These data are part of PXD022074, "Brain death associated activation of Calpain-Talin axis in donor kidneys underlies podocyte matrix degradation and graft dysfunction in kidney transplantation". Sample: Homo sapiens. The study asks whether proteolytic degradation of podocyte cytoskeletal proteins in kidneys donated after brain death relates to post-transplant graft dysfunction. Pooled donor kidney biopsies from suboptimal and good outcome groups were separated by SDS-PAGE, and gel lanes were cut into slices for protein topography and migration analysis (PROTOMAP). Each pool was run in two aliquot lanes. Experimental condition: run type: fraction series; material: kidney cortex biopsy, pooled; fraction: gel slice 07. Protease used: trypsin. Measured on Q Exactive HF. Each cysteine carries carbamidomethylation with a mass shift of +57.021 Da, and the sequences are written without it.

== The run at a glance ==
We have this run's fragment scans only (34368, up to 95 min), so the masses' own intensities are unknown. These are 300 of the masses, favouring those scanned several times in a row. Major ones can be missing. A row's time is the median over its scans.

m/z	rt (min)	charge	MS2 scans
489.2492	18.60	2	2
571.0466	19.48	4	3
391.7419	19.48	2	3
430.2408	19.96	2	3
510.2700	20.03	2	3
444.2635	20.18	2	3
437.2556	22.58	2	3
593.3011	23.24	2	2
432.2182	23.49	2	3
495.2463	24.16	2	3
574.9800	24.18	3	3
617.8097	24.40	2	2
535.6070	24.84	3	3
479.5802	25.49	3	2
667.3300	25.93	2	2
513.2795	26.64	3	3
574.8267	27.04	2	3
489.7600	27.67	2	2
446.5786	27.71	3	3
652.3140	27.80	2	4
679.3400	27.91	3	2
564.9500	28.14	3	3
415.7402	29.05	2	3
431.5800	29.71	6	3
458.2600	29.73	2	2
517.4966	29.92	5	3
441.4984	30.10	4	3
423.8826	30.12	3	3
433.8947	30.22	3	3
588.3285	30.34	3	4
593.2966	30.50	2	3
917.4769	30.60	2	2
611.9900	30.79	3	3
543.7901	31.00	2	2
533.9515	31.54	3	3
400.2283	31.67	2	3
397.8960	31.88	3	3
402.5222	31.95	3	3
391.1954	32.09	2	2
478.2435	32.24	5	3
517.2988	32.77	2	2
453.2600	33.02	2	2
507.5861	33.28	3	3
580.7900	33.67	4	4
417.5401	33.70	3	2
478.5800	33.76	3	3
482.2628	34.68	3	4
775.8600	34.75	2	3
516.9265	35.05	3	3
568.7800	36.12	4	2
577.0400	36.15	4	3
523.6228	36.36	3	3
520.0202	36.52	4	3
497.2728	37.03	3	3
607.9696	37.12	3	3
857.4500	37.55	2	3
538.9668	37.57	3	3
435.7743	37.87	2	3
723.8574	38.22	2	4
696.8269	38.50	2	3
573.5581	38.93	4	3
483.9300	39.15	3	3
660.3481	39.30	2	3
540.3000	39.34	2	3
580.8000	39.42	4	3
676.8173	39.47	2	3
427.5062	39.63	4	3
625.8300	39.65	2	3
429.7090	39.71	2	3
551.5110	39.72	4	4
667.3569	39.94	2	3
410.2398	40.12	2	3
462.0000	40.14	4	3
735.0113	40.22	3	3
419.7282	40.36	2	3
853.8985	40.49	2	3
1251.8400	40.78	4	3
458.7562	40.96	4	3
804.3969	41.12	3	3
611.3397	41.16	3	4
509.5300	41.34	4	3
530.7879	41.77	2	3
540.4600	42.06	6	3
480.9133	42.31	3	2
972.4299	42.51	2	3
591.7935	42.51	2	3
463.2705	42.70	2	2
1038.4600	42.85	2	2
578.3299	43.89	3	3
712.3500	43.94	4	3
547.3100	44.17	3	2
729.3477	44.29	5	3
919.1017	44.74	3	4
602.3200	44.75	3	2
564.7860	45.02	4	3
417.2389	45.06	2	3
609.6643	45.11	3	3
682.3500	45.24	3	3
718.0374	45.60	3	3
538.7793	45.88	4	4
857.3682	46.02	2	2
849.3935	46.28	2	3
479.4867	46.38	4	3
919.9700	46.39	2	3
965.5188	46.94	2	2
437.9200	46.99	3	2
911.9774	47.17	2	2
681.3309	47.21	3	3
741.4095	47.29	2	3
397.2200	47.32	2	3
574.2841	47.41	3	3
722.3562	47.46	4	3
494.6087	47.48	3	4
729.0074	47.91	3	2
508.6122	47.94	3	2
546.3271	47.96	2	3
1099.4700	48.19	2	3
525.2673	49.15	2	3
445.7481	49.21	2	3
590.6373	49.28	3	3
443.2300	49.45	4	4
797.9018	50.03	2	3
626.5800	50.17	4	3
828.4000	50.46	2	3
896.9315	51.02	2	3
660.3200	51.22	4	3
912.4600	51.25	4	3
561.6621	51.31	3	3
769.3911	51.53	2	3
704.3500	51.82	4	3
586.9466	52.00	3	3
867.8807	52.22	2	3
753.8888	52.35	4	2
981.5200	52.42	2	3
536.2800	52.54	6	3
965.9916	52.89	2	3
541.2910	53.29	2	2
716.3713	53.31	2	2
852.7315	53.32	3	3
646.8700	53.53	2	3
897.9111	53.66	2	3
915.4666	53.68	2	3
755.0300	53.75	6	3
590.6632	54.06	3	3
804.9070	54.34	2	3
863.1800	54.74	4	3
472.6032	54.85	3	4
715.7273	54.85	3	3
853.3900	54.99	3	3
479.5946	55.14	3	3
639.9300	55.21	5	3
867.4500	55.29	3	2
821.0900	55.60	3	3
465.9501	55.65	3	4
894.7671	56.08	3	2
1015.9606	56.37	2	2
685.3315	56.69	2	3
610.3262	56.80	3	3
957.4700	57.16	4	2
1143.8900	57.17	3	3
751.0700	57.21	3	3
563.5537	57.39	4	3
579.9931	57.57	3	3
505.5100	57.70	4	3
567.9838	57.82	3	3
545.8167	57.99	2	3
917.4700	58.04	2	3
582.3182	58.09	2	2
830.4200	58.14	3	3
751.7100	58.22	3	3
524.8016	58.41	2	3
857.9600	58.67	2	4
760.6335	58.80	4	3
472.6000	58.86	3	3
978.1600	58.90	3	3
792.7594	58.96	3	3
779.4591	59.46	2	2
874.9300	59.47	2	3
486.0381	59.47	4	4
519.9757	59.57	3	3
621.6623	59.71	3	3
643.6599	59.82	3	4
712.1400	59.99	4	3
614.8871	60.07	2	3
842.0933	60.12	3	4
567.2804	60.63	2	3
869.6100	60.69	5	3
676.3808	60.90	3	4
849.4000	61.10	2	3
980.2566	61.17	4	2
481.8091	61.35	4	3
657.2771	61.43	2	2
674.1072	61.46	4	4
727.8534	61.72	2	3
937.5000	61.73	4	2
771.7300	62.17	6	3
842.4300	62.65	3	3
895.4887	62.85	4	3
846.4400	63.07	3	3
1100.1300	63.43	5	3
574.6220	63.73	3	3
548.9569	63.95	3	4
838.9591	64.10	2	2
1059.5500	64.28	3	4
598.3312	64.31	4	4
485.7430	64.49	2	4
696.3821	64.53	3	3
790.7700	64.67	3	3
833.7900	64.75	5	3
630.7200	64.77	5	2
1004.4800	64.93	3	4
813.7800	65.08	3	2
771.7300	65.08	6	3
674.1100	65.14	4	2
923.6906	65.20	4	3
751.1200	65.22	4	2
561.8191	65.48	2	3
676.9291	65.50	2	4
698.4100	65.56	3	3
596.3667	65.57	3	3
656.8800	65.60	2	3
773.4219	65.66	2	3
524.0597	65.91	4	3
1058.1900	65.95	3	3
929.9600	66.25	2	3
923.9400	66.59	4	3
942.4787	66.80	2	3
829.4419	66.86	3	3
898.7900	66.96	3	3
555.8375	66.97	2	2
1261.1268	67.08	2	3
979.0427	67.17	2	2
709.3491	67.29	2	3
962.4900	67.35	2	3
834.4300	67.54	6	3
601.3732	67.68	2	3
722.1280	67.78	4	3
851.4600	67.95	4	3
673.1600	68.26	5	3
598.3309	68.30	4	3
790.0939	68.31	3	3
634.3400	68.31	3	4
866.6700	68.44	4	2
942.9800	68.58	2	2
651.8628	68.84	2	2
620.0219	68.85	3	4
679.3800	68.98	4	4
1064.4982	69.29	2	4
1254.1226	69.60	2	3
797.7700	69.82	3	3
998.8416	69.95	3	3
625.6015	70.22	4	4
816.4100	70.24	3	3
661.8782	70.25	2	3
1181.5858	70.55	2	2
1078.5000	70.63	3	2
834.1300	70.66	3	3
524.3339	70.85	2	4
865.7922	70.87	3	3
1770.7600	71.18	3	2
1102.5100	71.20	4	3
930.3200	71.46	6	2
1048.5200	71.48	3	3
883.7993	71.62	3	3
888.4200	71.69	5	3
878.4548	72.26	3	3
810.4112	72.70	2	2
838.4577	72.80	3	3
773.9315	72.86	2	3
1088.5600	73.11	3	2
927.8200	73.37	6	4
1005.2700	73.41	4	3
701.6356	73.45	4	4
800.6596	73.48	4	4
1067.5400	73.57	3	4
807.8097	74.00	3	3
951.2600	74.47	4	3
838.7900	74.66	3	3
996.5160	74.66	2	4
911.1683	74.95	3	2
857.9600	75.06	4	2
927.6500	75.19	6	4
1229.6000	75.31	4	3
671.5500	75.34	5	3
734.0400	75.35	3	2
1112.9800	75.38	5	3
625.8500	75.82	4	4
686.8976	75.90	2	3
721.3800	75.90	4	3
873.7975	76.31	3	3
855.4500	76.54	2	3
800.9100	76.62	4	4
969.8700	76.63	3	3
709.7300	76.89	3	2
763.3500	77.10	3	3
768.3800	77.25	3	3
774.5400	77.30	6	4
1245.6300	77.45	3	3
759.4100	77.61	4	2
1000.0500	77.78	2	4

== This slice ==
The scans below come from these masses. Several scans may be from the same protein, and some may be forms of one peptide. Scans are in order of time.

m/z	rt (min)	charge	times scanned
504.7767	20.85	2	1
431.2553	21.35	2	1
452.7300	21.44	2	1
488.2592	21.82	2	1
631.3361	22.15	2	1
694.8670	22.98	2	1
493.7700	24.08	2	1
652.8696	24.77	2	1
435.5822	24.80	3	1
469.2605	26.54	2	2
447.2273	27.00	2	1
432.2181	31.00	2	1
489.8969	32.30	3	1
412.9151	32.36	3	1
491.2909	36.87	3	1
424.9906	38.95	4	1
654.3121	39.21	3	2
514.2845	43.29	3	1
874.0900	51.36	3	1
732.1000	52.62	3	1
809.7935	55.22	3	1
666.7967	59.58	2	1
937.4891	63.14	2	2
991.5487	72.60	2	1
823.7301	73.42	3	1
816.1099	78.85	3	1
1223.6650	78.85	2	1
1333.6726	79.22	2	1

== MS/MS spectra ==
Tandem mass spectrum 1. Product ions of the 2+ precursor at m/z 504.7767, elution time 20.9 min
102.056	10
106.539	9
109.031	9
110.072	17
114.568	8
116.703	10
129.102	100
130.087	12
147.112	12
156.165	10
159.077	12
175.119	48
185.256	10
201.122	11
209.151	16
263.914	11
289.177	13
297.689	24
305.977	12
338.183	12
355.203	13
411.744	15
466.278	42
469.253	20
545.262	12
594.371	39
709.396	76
Ranking:
1. ADIDKKYR - secure, 99%
Marked peaks: 175.119 (y1); 338.183 (y2); 466.278 (y3); 594.371 (y4); 297.689 (y4 2+); 709.396 (y5); 355.203 (y5 2+); 411.744 (y6 2+); 469.253 (y7 2+); 289.177 (y4-NH3 2+); 159.077 (a2)

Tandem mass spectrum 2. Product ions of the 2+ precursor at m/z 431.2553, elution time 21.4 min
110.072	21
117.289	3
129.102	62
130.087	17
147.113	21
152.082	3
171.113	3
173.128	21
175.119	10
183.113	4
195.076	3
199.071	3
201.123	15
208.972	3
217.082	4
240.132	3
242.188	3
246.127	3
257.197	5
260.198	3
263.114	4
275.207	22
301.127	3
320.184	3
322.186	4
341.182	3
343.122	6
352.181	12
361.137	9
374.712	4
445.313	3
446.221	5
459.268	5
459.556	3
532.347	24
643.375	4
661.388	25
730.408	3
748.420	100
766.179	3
Ranking:
1. ISESGIKK - secure, 99%
Marked peaks: 147.113 (y1); 275.207 (y2); 445.313 (y4); 532.347 (y5); 661.388 (y6); 748.420 (y7); 374.712 (y7 2+); 201.123 (b2); 129.102 (y1-H2O); 130.087 (y1-NH3); 257.197 (y2-H2O); 643.375 (y6-H2O); 730.408 (y7-H2O); 183.113 (b2-H2O); 173.128 (a2); 171.113 (internal GI); 199.071 (internal SE-H2O); 217.082 (internal SE); 242.188 (internal IK); 361.137 (internal SESG)

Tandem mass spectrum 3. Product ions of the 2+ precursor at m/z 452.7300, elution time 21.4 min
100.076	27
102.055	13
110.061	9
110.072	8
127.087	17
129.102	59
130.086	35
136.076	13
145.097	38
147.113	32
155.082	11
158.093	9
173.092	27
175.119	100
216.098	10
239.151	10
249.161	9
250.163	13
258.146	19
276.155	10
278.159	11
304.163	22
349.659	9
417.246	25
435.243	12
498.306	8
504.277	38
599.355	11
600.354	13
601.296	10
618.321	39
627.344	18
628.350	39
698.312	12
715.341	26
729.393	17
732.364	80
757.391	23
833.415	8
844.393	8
Ranking:
1. ATNNSLER - secure, 99%
Marked peaks: 175.119 (y1); 304.163 (y2); 417.246 (y3); 504.277 (y4); 618.321 (y5); 732.364 (y6); 833.415 (y7); 173.092 (b2); 601.296 (b6); 158.093 (y1-NH3); 715.341 (y6-NH3); 155.082 (b2-H2O); 145.097 (a2); 216.098 (internal TN); 102.055 (imm E)

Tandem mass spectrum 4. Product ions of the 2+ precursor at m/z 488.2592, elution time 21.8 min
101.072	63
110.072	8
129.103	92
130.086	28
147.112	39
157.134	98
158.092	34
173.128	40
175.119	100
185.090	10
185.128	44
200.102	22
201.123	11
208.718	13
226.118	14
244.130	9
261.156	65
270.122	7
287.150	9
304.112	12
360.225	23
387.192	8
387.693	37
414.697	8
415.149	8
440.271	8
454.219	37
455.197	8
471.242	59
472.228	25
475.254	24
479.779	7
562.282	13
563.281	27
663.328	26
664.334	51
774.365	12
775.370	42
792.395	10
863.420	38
Ranking:
1. LAQTSDVNK - secure, 99%
Marked peaks: 147.112 (y1); 261.156 (y2); 360.225 (y3); 475.254 (y4); 562.282 (y5); 663.328 (y6); 185.128 (b2); 129.103 (y1-H2O); 130.086 (y1-NH3); 244.130 (y2-NH3); 774.365 (y7-NH3); 387.192 (y7-H2O 2+); 157.134 (a2); 304.112 (internal TSD); 101.072 (imm Q)

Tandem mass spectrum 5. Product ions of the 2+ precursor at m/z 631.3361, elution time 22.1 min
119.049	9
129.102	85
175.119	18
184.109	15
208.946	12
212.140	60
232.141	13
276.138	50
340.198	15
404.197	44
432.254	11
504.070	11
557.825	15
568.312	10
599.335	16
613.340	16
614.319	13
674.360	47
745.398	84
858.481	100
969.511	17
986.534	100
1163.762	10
Ranking:
1. M[+15.9949]KQLANQTVGR - secure, 99%
Marked peaks: 175.119 (y1); 232.141 (y2); 432.254 (y4); 674.360 (y6); 745.398 (y7); 858.481 (y8); 986.534 (y9); 557.825 (y10 2+); 276.138 (b2); 404.197 (b3); 969.511 (y9-NH3); 212.140 (b2-CH4SO); 340.198 (b3-CH4SO)

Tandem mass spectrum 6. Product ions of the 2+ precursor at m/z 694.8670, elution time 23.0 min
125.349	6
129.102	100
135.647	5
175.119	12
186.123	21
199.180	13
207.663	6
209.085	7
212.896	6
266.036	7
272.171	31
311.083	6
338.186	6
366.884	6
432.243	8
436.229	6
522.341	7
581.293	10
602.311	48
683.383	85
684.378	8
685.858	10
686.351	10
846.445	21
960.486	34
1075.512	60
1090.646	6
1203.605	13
Ranking:
1. GKKDNYPQSVPR - secure, 99%
Marked peaks: 175.119 (y1); 272.171 (y2); 683.383 (y6); 846.445 (y7); 960.486 (y8); 1075.512 (y9); 1203.605 (y10); 602.311 (y10 2+); 186.123 (b2); 685.858 (parent-H2O 2+); 686.351 (parent-NH3 2+)

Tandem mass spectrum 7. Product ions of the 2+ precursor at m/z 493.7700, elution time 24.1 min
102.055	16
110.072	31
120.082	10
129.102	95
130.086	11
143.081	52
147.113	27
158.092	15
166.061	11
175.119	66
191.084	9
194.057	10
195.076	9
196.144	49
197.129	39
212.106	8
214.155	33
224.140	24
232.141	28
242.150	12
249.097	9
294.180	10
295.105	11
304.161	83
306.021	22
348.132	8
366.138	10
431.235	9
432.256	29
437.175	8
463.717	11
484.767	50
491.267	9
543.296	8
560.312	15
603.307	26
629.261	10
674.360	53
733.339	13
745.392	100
Relative to scan 5, this peptide measures about 275.13 Da lighter. Recurring here: scan 5's y1, y2, y4, y6 and y7.
Ranking:
1. QLANQTVGR - probable, 90%
Marked peaks: 175.119 (y1); 232.141 (y2); 432.256 (y4); 560.312 (y5); 674.360 (y6); 745.392 (y7); 242.150 (b2); 158.092 (y1-NH3); 543.296 (y5-NH3); 224.140 (b2-H2O); 214.155 (a2); 484.767 (parent-H2O 2+)

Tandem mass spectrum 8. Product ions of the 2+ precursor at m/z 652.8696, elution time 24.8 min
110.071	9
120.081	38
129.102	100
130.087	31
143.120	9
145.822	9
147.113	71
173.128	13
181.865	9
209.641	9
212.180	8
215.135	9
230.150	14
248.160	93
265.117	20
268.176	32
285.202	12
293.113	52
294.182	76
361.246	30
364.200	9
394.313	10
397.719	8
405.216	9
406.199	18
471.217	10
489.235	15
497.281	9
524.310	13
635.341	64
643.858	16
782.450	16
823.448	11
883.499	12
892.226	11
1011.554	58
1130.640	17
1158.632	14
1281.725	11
Ranking:
1. KRPETVATQFK - secure, 99%
Marked peaks: 147.113 (y1); 294.182 (y2); 397.719 (y7 2+); 285.202 (b2); 782.450 (b7); 883.499 (b8); 1011.554 (b9); 1158.632 (b10); 129.102 (y1-H2O); 130.087 (y1-NH3); 405.216 (y3-NH3); 268.176 (b2-NH3); 497.281 (b9-H2O 2+); 643.858 (parent-H2O 2+); 120.081 (imm F)

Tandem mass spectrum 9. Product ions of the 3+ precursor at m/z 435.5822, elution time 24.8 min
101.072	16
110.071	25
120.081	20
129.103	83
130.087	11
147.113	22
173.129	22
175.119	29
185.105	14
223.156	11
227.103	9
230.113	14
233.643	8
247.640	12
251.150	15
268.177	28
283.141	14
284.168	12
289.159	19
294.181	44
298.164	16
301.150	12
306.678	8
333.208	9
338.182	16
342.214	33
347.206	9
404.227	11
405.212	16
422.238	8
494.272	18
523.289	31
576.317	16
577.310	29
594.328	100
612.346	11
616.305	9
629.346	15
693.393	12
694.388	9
Ranking:
1. KRPETVATQFK - secure, 99%
Marked peaks: 147.113 (y1); 294.181 (y2); 422.238 (y3); 523.289 (y4); 594.328 (y5); 693.393 (y6); 347.206 (y6 2+); 612.346 (b5); 306.678 (b5 2+); 129.103 (y1-H2O); 130.087 (y1-NH3); 404.227 (y3-H2O); 405.212 (y3-NH3); 576.317 (y5-H2O); 268.177 (b2-NH3); 494.272 (b4-NH3); 247.640 (b4-NH3 2+); 298.164 (b5-NH3 2+); 694.388 (b6-NH3); 227.103 (internal PE); 230.113 (internal TQ); 283.141 (internal ATQ-H2O); 301.150 (internal ATQ); 101.072 (imm Q); 120.081 (imm F)

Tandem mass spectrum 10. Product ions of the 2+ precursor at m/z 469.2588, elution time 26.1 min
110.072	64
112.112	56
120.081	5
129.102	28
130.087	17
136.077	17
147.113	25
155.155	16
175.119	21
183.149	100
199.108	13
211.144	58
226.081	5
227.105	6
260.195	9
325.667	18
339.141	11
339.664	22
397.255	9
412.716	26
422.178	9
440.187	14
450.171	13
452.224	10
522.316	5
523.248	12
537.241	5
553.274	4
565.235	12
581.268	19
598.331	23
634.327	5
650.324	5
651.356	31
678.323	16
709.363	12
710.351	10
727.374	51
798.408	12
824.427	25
Ranking:
1. LPEKEHGK - probable, 95%
Marked peaks: 147.113 (y1); 598.331 (y5); 727.374 (y6); 824.427 (y7); 412.716 (y7 2+); 211.144 (b2); 129.102 (y1-H2O); 130.087 (y1-NH3); 452.224 (y4-H2O); 709.363 (y6-H2O); 710.351 (y6-NH3); 183.149 (a2); 199.108 (internal PE-CO); 227.105 (internal PE); 678.323 (internal PEKEHG); 110.072 (imm H)

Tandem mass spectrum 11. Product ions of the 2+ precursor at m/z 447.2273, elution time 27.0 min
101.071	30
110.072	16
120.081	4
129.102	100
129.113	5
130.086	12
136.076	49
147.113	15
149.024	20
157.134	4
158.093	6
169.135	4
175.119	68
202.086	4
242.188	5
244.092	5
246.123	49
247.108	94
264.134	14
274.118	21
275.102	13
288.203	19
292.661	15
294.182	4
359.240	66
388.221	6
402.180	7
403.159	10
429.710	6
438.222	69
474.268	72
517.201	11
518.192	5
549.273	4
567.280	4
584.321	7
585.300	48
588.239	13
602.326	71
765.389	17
Ranking:
1. QYQDAIR - secure, 99%
Marked peaks: 175.119 (y1); 288.203 (y2); 359.240 (y3); 474.268 (y4); 602.326 (y5); 765.389 (y6); 158.093 (y1-NH3); 584.321 (y5-H2O); 585.300 (y5-NH3); 292.661 (y5-H2O 2+); 274.118 (b2-H2O); 275.102 (b2-NH3); 402.180 (b3-H2O); 403.159 (b3-NH3); 517.201 (b4-H2O); 518.192 (b4-NH3); 588.239 (b5-H2O); 101.071 (a1); 264.134 (a2); 438.222 (parent-H2O 2+); 244.092 (internal QD); 129.113 (imm R); 136.076 (imm Y)

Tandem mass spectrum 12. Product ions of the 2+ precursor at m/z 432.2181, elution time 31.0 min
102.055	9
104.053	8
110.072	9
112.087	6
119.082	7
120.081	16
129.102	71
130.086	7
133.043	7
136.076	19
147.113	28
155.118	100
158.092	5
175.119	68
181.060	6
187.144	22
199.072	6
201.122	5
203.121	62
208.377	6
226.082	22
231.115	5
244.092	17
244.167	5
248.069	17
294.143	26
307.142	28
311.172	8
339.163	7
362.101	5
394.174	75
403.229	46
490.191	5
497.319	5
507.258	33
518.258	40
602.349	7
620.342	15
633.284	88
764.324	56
Ranking:
1. ENLLSCK - secure, 99%
Marked peaks: 147.113 (y1); 307.142 (y2); 394.174 (y3); 507.258 (y4); 620.342 (y5); 244.092 (b2); 129.102 (y1-H2O); 130.086 (y1-NH3); 226.082 (b2-H2O); 339.163 (b3-H2O); 102.055 (a1); 133.043 (imm C(cam))
Looks chimeric with: VMDDLDR, charge 2, m/z 432.20; its peaks: 175.119 (y1); 231.115 (b2); 403.229 (y3); 518.258 (y4); 633.284 (y5); 764.324 (y6)

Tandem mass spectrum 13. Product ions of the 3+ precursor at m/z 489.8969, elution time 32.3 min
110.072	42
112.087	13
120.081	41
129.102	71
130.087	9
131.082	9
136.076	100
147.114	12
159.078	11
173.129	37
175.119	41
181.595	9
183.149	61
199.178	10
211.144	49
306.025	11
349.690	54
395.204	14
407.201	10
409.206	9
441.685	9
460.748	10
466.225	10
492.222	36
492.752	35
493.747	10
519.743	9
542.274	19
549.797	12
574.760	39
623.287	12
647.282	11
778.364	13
Ranking:
1. YRGDYDRFYGR - secure, 99%
Marked peaks: 175.119 (y1); 395.204 (y3); 542.274 (y4); 349.690 (y5 2+); 407.201 (y6 2+); 574.760 (y9 2+); 492.222 (b4); 647.282 (b10 2+); 112.087 (imm R-NH3); 120.081 (imm F); 136.076 (imm Y)

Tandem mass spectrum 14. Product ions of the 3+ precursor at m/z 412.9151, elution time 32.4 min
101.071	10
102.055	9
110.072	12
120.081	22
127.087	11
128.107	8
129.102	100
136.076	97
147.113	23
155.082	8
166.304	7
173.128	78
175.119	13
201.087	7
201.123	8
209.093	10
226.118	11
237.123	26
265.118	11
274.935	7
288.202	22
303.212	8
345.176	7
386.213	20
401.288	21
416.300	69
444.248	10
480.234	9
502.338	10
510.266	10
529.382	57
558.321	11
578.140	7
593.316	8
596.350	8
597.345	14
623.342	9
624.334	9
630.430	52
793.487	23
Ranking:
1. DKVTYTLLRK - secure, 99%
Marked peaks: 147.113 (y1); 303.212 (y2); 416.300 (y3); 529.382 (y4); 630.430 (y5); 793.487 (y6); 444.248 (b4); 129.102 (y1-H2O); 226.118 (b2-H2O); 173.128 (internal VT-CO); 201.123 (internal VT); 237.123 (internal TY-CO); 265.118 (internal TY); 136.076 (imm Y)

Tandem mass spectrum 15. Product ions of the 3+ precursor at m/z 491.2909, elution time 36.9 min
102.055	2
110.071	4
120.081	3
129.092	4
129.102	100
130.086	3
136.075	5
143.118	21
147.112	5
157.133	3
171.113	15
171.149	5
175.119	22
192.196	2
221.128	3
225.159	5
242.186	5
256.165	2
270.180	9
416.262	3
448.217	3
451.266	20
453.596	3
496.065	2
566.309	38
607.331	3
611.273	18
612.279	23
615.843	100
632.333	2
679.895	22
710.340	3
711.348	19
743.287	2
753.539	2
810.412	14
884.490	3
Ranking:
1. LKVTELRSELQR - secure, 99%
Marked peaks: 175.119 (y1); 416.262 (y3); 632.333 (y5); 451.266 (y7 2+); 566.309 (y9 2+); 615.843 (y10 2+); 679.895 (y11 2+); 453.596 (y11 3+); 242.186 (b2); 884.490 (y7-NH3); 607.331 (y10-NH3 2+); 225.159 (b2-NH3); 102.055 (imm E)

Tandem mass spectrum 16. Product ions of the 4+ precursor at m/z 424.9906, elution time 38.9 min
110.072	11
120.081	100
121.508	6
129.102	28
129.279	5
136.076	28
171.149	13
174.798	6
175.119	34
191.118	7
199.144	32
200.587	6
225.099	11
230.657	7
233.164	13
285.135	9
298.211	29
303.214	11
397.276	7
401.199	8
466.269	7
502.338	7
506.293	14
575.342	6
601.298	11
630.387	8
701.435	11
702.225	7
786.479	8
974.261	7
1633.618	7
Ranking:
1. VVVVVPNEEDWKKR - probable, 90%
Marked peaks: 175.119 (y1); 303.214 (y2); 601.298 (y9 2+); 401.199 (y9 3+); 199.144 (b2); 298.211 (b3); 397.276 (b4); 171.149 (a2)

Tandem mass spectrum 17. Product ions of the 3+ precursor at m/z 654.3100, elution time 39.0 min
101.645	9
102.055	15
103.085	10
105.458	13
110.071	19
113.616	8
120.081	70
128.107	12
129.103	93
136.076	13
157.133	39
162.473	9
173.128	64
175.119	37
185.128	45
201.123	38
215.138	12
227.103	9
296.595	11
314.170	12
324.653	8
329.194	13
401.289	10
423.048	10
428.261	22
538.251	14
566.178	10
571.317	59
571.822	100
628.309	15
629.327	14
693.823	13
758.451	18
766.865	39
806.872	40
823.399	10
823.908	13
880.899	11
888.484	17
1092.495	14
Ranking:
1. SIFPEMHSDSASKDVPGR at M+1 - probable, 90%
Marked peaks: 175.119 (y1); 329.194 (y3); 428.261 (y4); 628.309 (y12 2+); 693.823 (y13 2+); 806.872 (y15 2+); 538.251 (y15 3+); 201.123 (b2); 173.128 (a2); 102.055 (imm E); 110.071 (imm H); 120.081 (imm F)

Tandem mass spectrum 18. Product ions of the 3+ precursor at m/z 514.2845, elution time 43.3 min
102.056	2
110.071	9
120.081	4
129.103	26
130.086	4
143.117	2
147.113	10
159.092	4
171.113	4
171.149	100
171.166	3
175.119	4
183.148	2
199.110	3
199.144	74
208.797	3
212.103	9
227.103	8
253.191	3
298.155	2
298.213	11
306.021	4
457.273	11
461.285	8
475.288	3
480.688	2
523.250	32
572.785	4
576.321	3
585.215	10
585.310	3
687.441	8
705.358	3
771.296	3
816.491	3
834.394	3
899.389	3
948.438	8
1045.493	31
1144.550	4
Compared with scan 16, the neutral mass is about 156.10 Da lighter. Shared peaks include that scan's b2 and b3. Shifted by that mass, divided by the ion's charge: scan 16's y2 to 147.113 (y1 here), y9 2+ to 523.250 (y8 2+ here).
Ranking:
1. VVVVVPNEEDWKK - secure, 99%
Marked peaks: 147.113 (y1); 461.285 (y3); 576.321 (y4); 705.358 (y5); 834.394 (y6); 948.438 (y7); 1045.493 (y8); 523.250 (y8 2+); 1144.550 (y9); 572.785 (y9 2+); 199.144 (b2); 298.213 (b3); 129.103 (y1-H2O); 130.086 (y1-NH3); 171.149 (a2); 212.103 (internal PN); 585.215 (internal PNEED); 771.296 (internal PNEEDW); 102.056 (imm E); 159.092 (imm W)

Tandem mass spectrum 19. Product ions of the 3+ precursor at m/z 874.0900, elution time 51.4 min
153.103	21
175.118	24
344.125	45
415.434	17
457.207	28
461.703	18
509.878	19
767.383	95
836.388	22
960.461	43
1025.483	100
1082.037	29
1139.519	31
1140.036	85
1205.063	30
Ranking:
1. IPMDIMEQQPFLSDSKPSDRER at M+1 - uncertain, 60%
Marked peaks: 175.118 (y1); 767.383 (y13 2+); 1025.483 (y17 2+); 1082.037 (y18 2+); 1205.063 (y20 2+); 457.207 (b4); 344.125 (internal PMD)

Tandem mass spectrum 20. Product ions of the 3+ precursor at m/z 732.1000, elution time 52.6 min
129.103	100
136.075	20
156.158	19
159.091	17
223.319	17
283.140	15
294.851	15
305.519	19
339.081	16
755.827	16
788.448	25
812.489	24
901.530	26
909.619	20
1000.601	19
Ranking:
1. SRQLLLTPN[+0.9840]AVVIVEDAKVK - outside chance, 30%
2. SRQLLLTPNAVVIVEDAKVK at M+1 - outside chance, 30%
Either deamidation, or the instrument picked a heavier isotope.
Marked peaks, taking the likeliest candidate: 788.448 (y7); 901.530 (y8); 1000.601 (y9); 812.489 (b7); 129.103 (y1-H2O)

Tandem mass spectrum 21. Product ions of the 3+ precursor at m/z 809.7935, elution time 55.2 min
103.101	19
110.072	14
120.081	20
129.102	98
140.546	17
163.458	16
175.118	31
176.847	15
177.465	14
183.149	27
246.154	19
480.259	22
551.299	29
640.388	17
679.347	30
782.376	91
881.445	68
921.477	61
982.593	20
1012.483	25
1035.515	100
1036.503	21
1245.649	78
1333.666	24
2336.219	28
Ranking:
1. KIIAKGEELLSPLNLEQAAYAR - probable, 90%
Marked peaks: 175.118 (y1); 246.154 (y2); 480.259 (y4); 551.299 (y5); 679.347 (y6); 921.477 (y8); 1035.515 (y9); 1245.649 (y11); 982.593 (b9); 640.388 (b12 2+)

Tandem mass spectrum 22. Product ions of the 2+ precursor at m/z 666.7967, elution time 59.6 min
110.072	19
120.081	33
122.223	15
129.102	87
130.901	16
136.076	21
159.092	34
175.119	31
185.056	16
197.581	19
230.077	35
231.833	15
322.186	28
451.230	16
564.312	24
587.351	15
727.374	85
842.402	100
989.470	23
Ranking:
1. DNNFDYLEFR - secure, 99%
Marked peaks: 175.119 (y1); 322.186 (y2); 451.230 (y3); 564.312 (y4); 727.374 (y5); 842.402 (y6); 989.470 (y7); 230.077 (b2); 120.081 (imm F); 136.076 (imm Y)

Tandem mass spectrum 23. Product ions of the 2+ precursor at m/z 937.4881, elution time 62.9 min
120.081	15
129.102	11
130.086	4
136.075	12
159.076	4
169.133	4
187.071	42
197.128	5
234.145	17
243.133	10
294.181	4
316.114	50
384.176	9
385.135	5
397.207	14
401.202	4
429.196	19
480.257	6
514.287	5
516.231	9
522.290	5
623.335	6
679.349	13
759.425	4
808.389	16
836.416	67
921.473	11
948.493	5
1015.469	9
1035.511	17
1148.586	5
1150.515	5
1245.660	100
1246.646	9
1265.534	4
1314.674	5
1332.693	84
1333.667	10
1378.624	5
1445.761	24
Compared with scan 21, this peptide measures about 553.40 Da lighter. Shared peaks include that scan's y4, y6, y8, y9 and y11. Shifted by that mass: that scan's b9 to 429.196 (b4 here).
Ranking:
1. GEELLSPLNLEQAAYAR - secure, 99%
Marked peaks: 480.257 (y4); 679.349 (y6); 808.389 (y7); 921.473 (y8); 1035.511 (y9); 1148.586 (y10); 1245.660 (y11); 623.335 (y11 2+); 1332.693 (y12); 1445.761 (y13); 187.071 (b2); 316.114 (b3); 429.196 (b4); 1314.674 (y12-H2O); 159.076 (a2); 401.202 (a4); 243.133 (internal EL); 136.075 (imm Y)

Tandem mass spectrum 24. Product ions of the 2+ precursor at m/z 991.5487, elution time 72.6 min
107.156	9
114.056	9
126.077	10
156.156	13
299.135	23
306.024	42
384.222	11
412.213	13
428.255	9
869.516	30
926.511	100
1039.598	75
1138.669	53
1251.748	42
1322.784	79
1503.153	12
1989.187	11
Ranking:
1. M[+15.9949]TPSNIAIVLGPNLLWAR - probable, 90%
Marked peaks: 926.511 (y8); 1039.598 (y9); 1138.669 (y10); 1251.748 (y11); 1322.784 (y12); 299.135 (internal PSN)

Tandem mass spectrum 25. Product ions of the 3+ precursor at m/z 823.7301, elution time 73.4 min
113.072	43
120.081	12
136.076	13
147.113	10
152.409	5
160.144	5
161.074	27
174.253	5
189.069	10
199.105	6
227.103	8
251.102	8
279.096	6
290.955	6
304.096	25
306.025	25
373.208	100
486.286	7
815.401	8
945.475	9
Ranking:
1. GMDYLFSQHDLSFLDDVIPEK - probable, 90%
Marked peaks: 147.113 (y1); 373.208 (y3); 486.286 (y4); 945.475 (y16 2+); 189.069 (b2); 304.096 (b3); 161.074 (a2); 227.103 (internal PE); 251.102 (internal DY-CO); 279.096 (internal DY); 120.081 (imm F); 136.076 (imm Y)

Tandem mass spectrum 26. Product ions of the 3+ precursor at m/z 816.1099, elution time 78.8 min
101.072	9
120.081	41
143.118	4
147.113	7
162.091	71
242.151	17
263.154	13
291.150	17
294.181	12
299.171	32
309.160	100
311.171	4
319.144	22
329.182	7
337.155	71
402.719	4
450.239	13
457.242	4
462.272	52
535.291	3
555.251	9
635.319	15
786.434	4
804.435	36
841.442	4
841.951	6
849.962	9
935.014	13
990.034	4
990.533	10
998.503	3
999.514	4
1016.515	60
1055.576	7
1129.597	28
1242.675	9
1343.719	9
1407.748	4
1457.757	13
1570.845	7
Ranking:
1. [+42.0106]-FFLQGIQLNTILPDARDPAFK - probable, 85%
Marked peaks: 147.113 (y1); 294.181 (y2); 462.272 (y4); 804.435 (y7); 402.719 (y7 2+); 1016.515 (y9); 1129.597 (y10); 1242.675 (y11); 1343.719 (y12); 1457.757 (y13); 1570.845 (y14); 849.962 (y15 2+); 935.014 (y17 2+); 1055.576 (y19 2+); 337.155 (b2); 450.239 (b3); 635.319 (b5); 786.434 (y7-H2O); 998.503 (y9-H2O); 841.442 (y15-NH3 2+); 990.034 (y18-H2O 2+); 990.533 (y18-NH3 2+); 319.144 (b2-H2O); 162.091 (a1); 309.160 (a2); 242.151 (internal LQ); 299.171 (internal LQG); 311.171 (internal LNT-H2O); 329.182 (internal LNT); 457.242 (internal QLNT); 555.251 (internal PDARD); 101.072 (imm Q); 120.081 (imm F); 841.951 (y15-NH3 2+ 13C); 999.514 (y9-H2O 13C)

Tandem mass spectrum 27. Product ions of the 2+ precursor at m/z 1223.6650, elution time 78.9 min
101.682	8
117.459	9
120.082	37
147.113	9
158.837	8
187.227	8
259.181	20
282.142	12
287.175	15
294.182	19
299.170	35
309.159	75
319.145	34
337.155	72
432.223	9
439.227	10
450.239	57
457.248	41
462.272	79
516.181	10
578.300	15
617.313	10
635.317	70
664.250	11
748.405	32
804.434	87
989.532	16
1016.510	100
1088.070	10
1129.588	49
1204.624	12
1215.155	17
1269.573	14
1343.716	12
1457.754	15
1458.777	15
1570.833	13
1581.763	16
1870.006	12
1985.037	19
The same neutral mass as scan 26, in a different charge state and at about the same time. Shared peaks include scan 26's y2, y4, y7, y9, y10, y12, y13 and y14.
Ranking:
1. [+42.0106]-FFLQGIQLNTILPDARDPAFK - probable, 90%
Marked peaks: 147.113 (y1); 294.182 (y2); 462.272 (y4); 804.434 (y7); 1016.510 (y9); 1129.588 (y10); 1343.716 (y12); 1457.754 (y13); 1570.833 (y14); 337.155 (b2); 450.239 (b3); 578.300 (b4); 635.317 (b5); 748.405 (b6); 989.532 (b8); 1204.624 (b10); 1870.006 (b16); 1985.037 (b17); 319.145 (b2-H2O); 432.223 (b3-H2O); 617.313 (b5-H2O); 309.159 (a2); 1215.155 (parent-NH3 2+); 299.170 (internal LQG); 120.082 (imm F)

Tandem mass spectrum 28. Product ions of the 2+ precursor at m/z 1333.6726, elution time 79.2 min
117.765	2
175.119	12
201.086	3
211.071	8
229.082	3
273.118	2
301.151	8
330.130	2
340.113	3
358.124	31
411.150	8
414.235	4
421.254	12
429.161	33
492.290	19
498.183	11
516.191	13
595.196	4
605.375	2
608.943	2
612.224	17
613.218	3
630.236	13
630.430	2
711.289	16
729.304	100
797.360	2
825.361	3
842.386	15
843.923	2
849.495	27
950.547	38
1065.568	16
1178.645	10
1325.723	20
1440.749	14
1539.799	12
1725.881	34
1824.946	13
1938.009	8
Ranking:
1. [+42.0106]-DAEASNVLVGEVDFLDTPFIAFVR - probable, 90%
Marked peaks: 175.119 (y1); 421.254 (y3); 492.290 (y4); 605.375 (y5); 849.495 (y7); 950.547 (y8); 1065.568 (y9); 1178.645 (y10); 1325.723 (y11); 1440.749 (y12); 1725.881 (y15); 1824.946 (y16); 229.082 (b2); 358.124 (b3); 429.161 (b4); 516.191 (b5); 630.236 (b6); 729.304 (b7); 842.386 (b8); 211.071 (b2-H2O); 340.113 (b3-H2O); 411.150 (b4-H2O); 498.183 (b5-H2O); 612.224 (b6-H2O); 711.289 (b7-H2O); 825.361 (b8-NH3); 201.086 (a2); 330.130 (a3); 273.118 (internal ASN); 301.151 (internal SNV); 414.235 (internal SNVL)

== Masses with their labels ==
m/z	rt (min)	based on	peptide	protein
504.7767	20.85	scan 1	ADIDKKYR	LAMP1
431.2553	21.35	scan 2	ISESGIKK	EXOC4
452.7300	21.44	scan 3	ATNNSLER	USP5
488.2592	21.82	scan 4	LAQTSDVNK	ARHGAP17
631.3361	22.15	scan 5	M[+15.9949]KQLANQTVGR	ARHGAP17
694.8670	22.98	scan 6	GKKDNYPQSVPR	MYO1C
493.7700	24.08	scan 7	QLANQTVGR	ARHGAP17 (or a close relative)
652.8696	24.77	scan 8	KRPETVATQFK	MYO1C
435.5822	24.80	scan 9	KRPETVATQFK	MYO1C
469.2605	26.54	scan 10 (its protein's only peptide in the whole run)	LPEKEHGK	ZKSCAN3 (or a close relative) (rests on one peptide)
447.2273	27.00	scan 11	QYQDAIR	CC2D1A (or a close relative)
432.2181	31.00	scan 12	ENLLSCK	EXOC4
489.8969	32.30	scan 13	YRGDYDRFYGR	HNRNPUL2
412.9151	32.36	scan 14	DKVTYTLLRK	SLC4A4
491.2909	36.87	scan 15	LKVTELRSELQR	HNRNPUL2
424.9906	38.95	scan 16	VVVVVPNEEDWKKR	HNRNPUL2
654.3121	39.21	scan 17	SIFPEMHSDSASKDVPGR at M+1	ARHGAP17
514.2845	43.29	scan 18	VVVVVPNEEDWKK	HNRNPUL2
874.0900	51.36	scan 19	IPMDIMEQQPFLSDSKPSDRER at M+1 (uncertain)	SLC4A4, if the peptide is right
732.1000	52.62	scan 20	SRQLLLTPN[+0.9840]AVVIVEDAKVK (only a guess)	MYO1C, if the peptide is right
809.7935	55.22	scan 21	KIIAKGEELLSPLNLEQAAYAR	MYO1C
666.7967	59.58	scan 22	DNNFDYLEFR	SLC4A4
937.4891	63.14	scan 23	GEELLSPLNLEQAAYAR	MYO1C
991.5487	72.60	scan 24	M[+15.9949]TPSNIAIVLGPNLLWAR	ARHGAP17
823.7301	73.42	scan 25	GMDYLFSQHDLSFLDDVIPEK	SLC4A4
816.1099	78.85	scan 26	[+42.0106]-FFLQGIQLNTILPDARDPAFK	LAMP1
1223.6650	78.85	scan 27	[+42.0106]-FFLQGIQLNTILPDARDPAFK	LAMP1
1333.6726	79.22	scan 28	[+42.0106]-DAEASNVLVGEVDFLDTPFIAFVR	SLC4A4

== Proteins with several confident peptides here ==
- Scans 1, 26 and 27: 2 peptides of Lysosome-associated membrane glycoprotein 1 (LAMP1, P11279). These scans cover residues 147-154 and 299-319 of its 417 residues.
- Scans 2 and 12: 2 peptides of Exocyst complex component 4 (EXOC4, Q96A65). These scans cover residues 95-101 and 862-869 of its 974 residues.
- Scans 4, 5, 7, 17 and 24: 5 peptides of Rho GTPase-activating protein 17 (ARHGAP17, Q68EM7). These scans cover residues 8-18, 385-411 and 850-867 of its 881 residues. 1 of the peptides could also come from a close relative.
- Scans 6, 8, 9, 21 and 23: 4 peptides of Unconventional myosin-Ic (MYO1C, O00159). These scans cover residues 357-378, 595-605 and 883-894 of its 1063 residues. Scan 20 may belong here too.
- Scans 13, 15, 16 and 18: 4 peptides of Heterogeneous nuclear ribonucleoprotein U-like protein 2 (HNRNPUL2, Q1KMD3). These scans cover residues 6-17, 559-572 and 694-704 of its 747 residues.
- Scans 14, 22, 25 and 28: 4 peptides of Electrogenic sodium bicarbonate cotransporter 1 (SLC4A4, Q9Y6R1). These scans cover residues 202-211, 281-304, 545-554 and 989-1009 of its 1079 residues. Scan 19 may belong here too.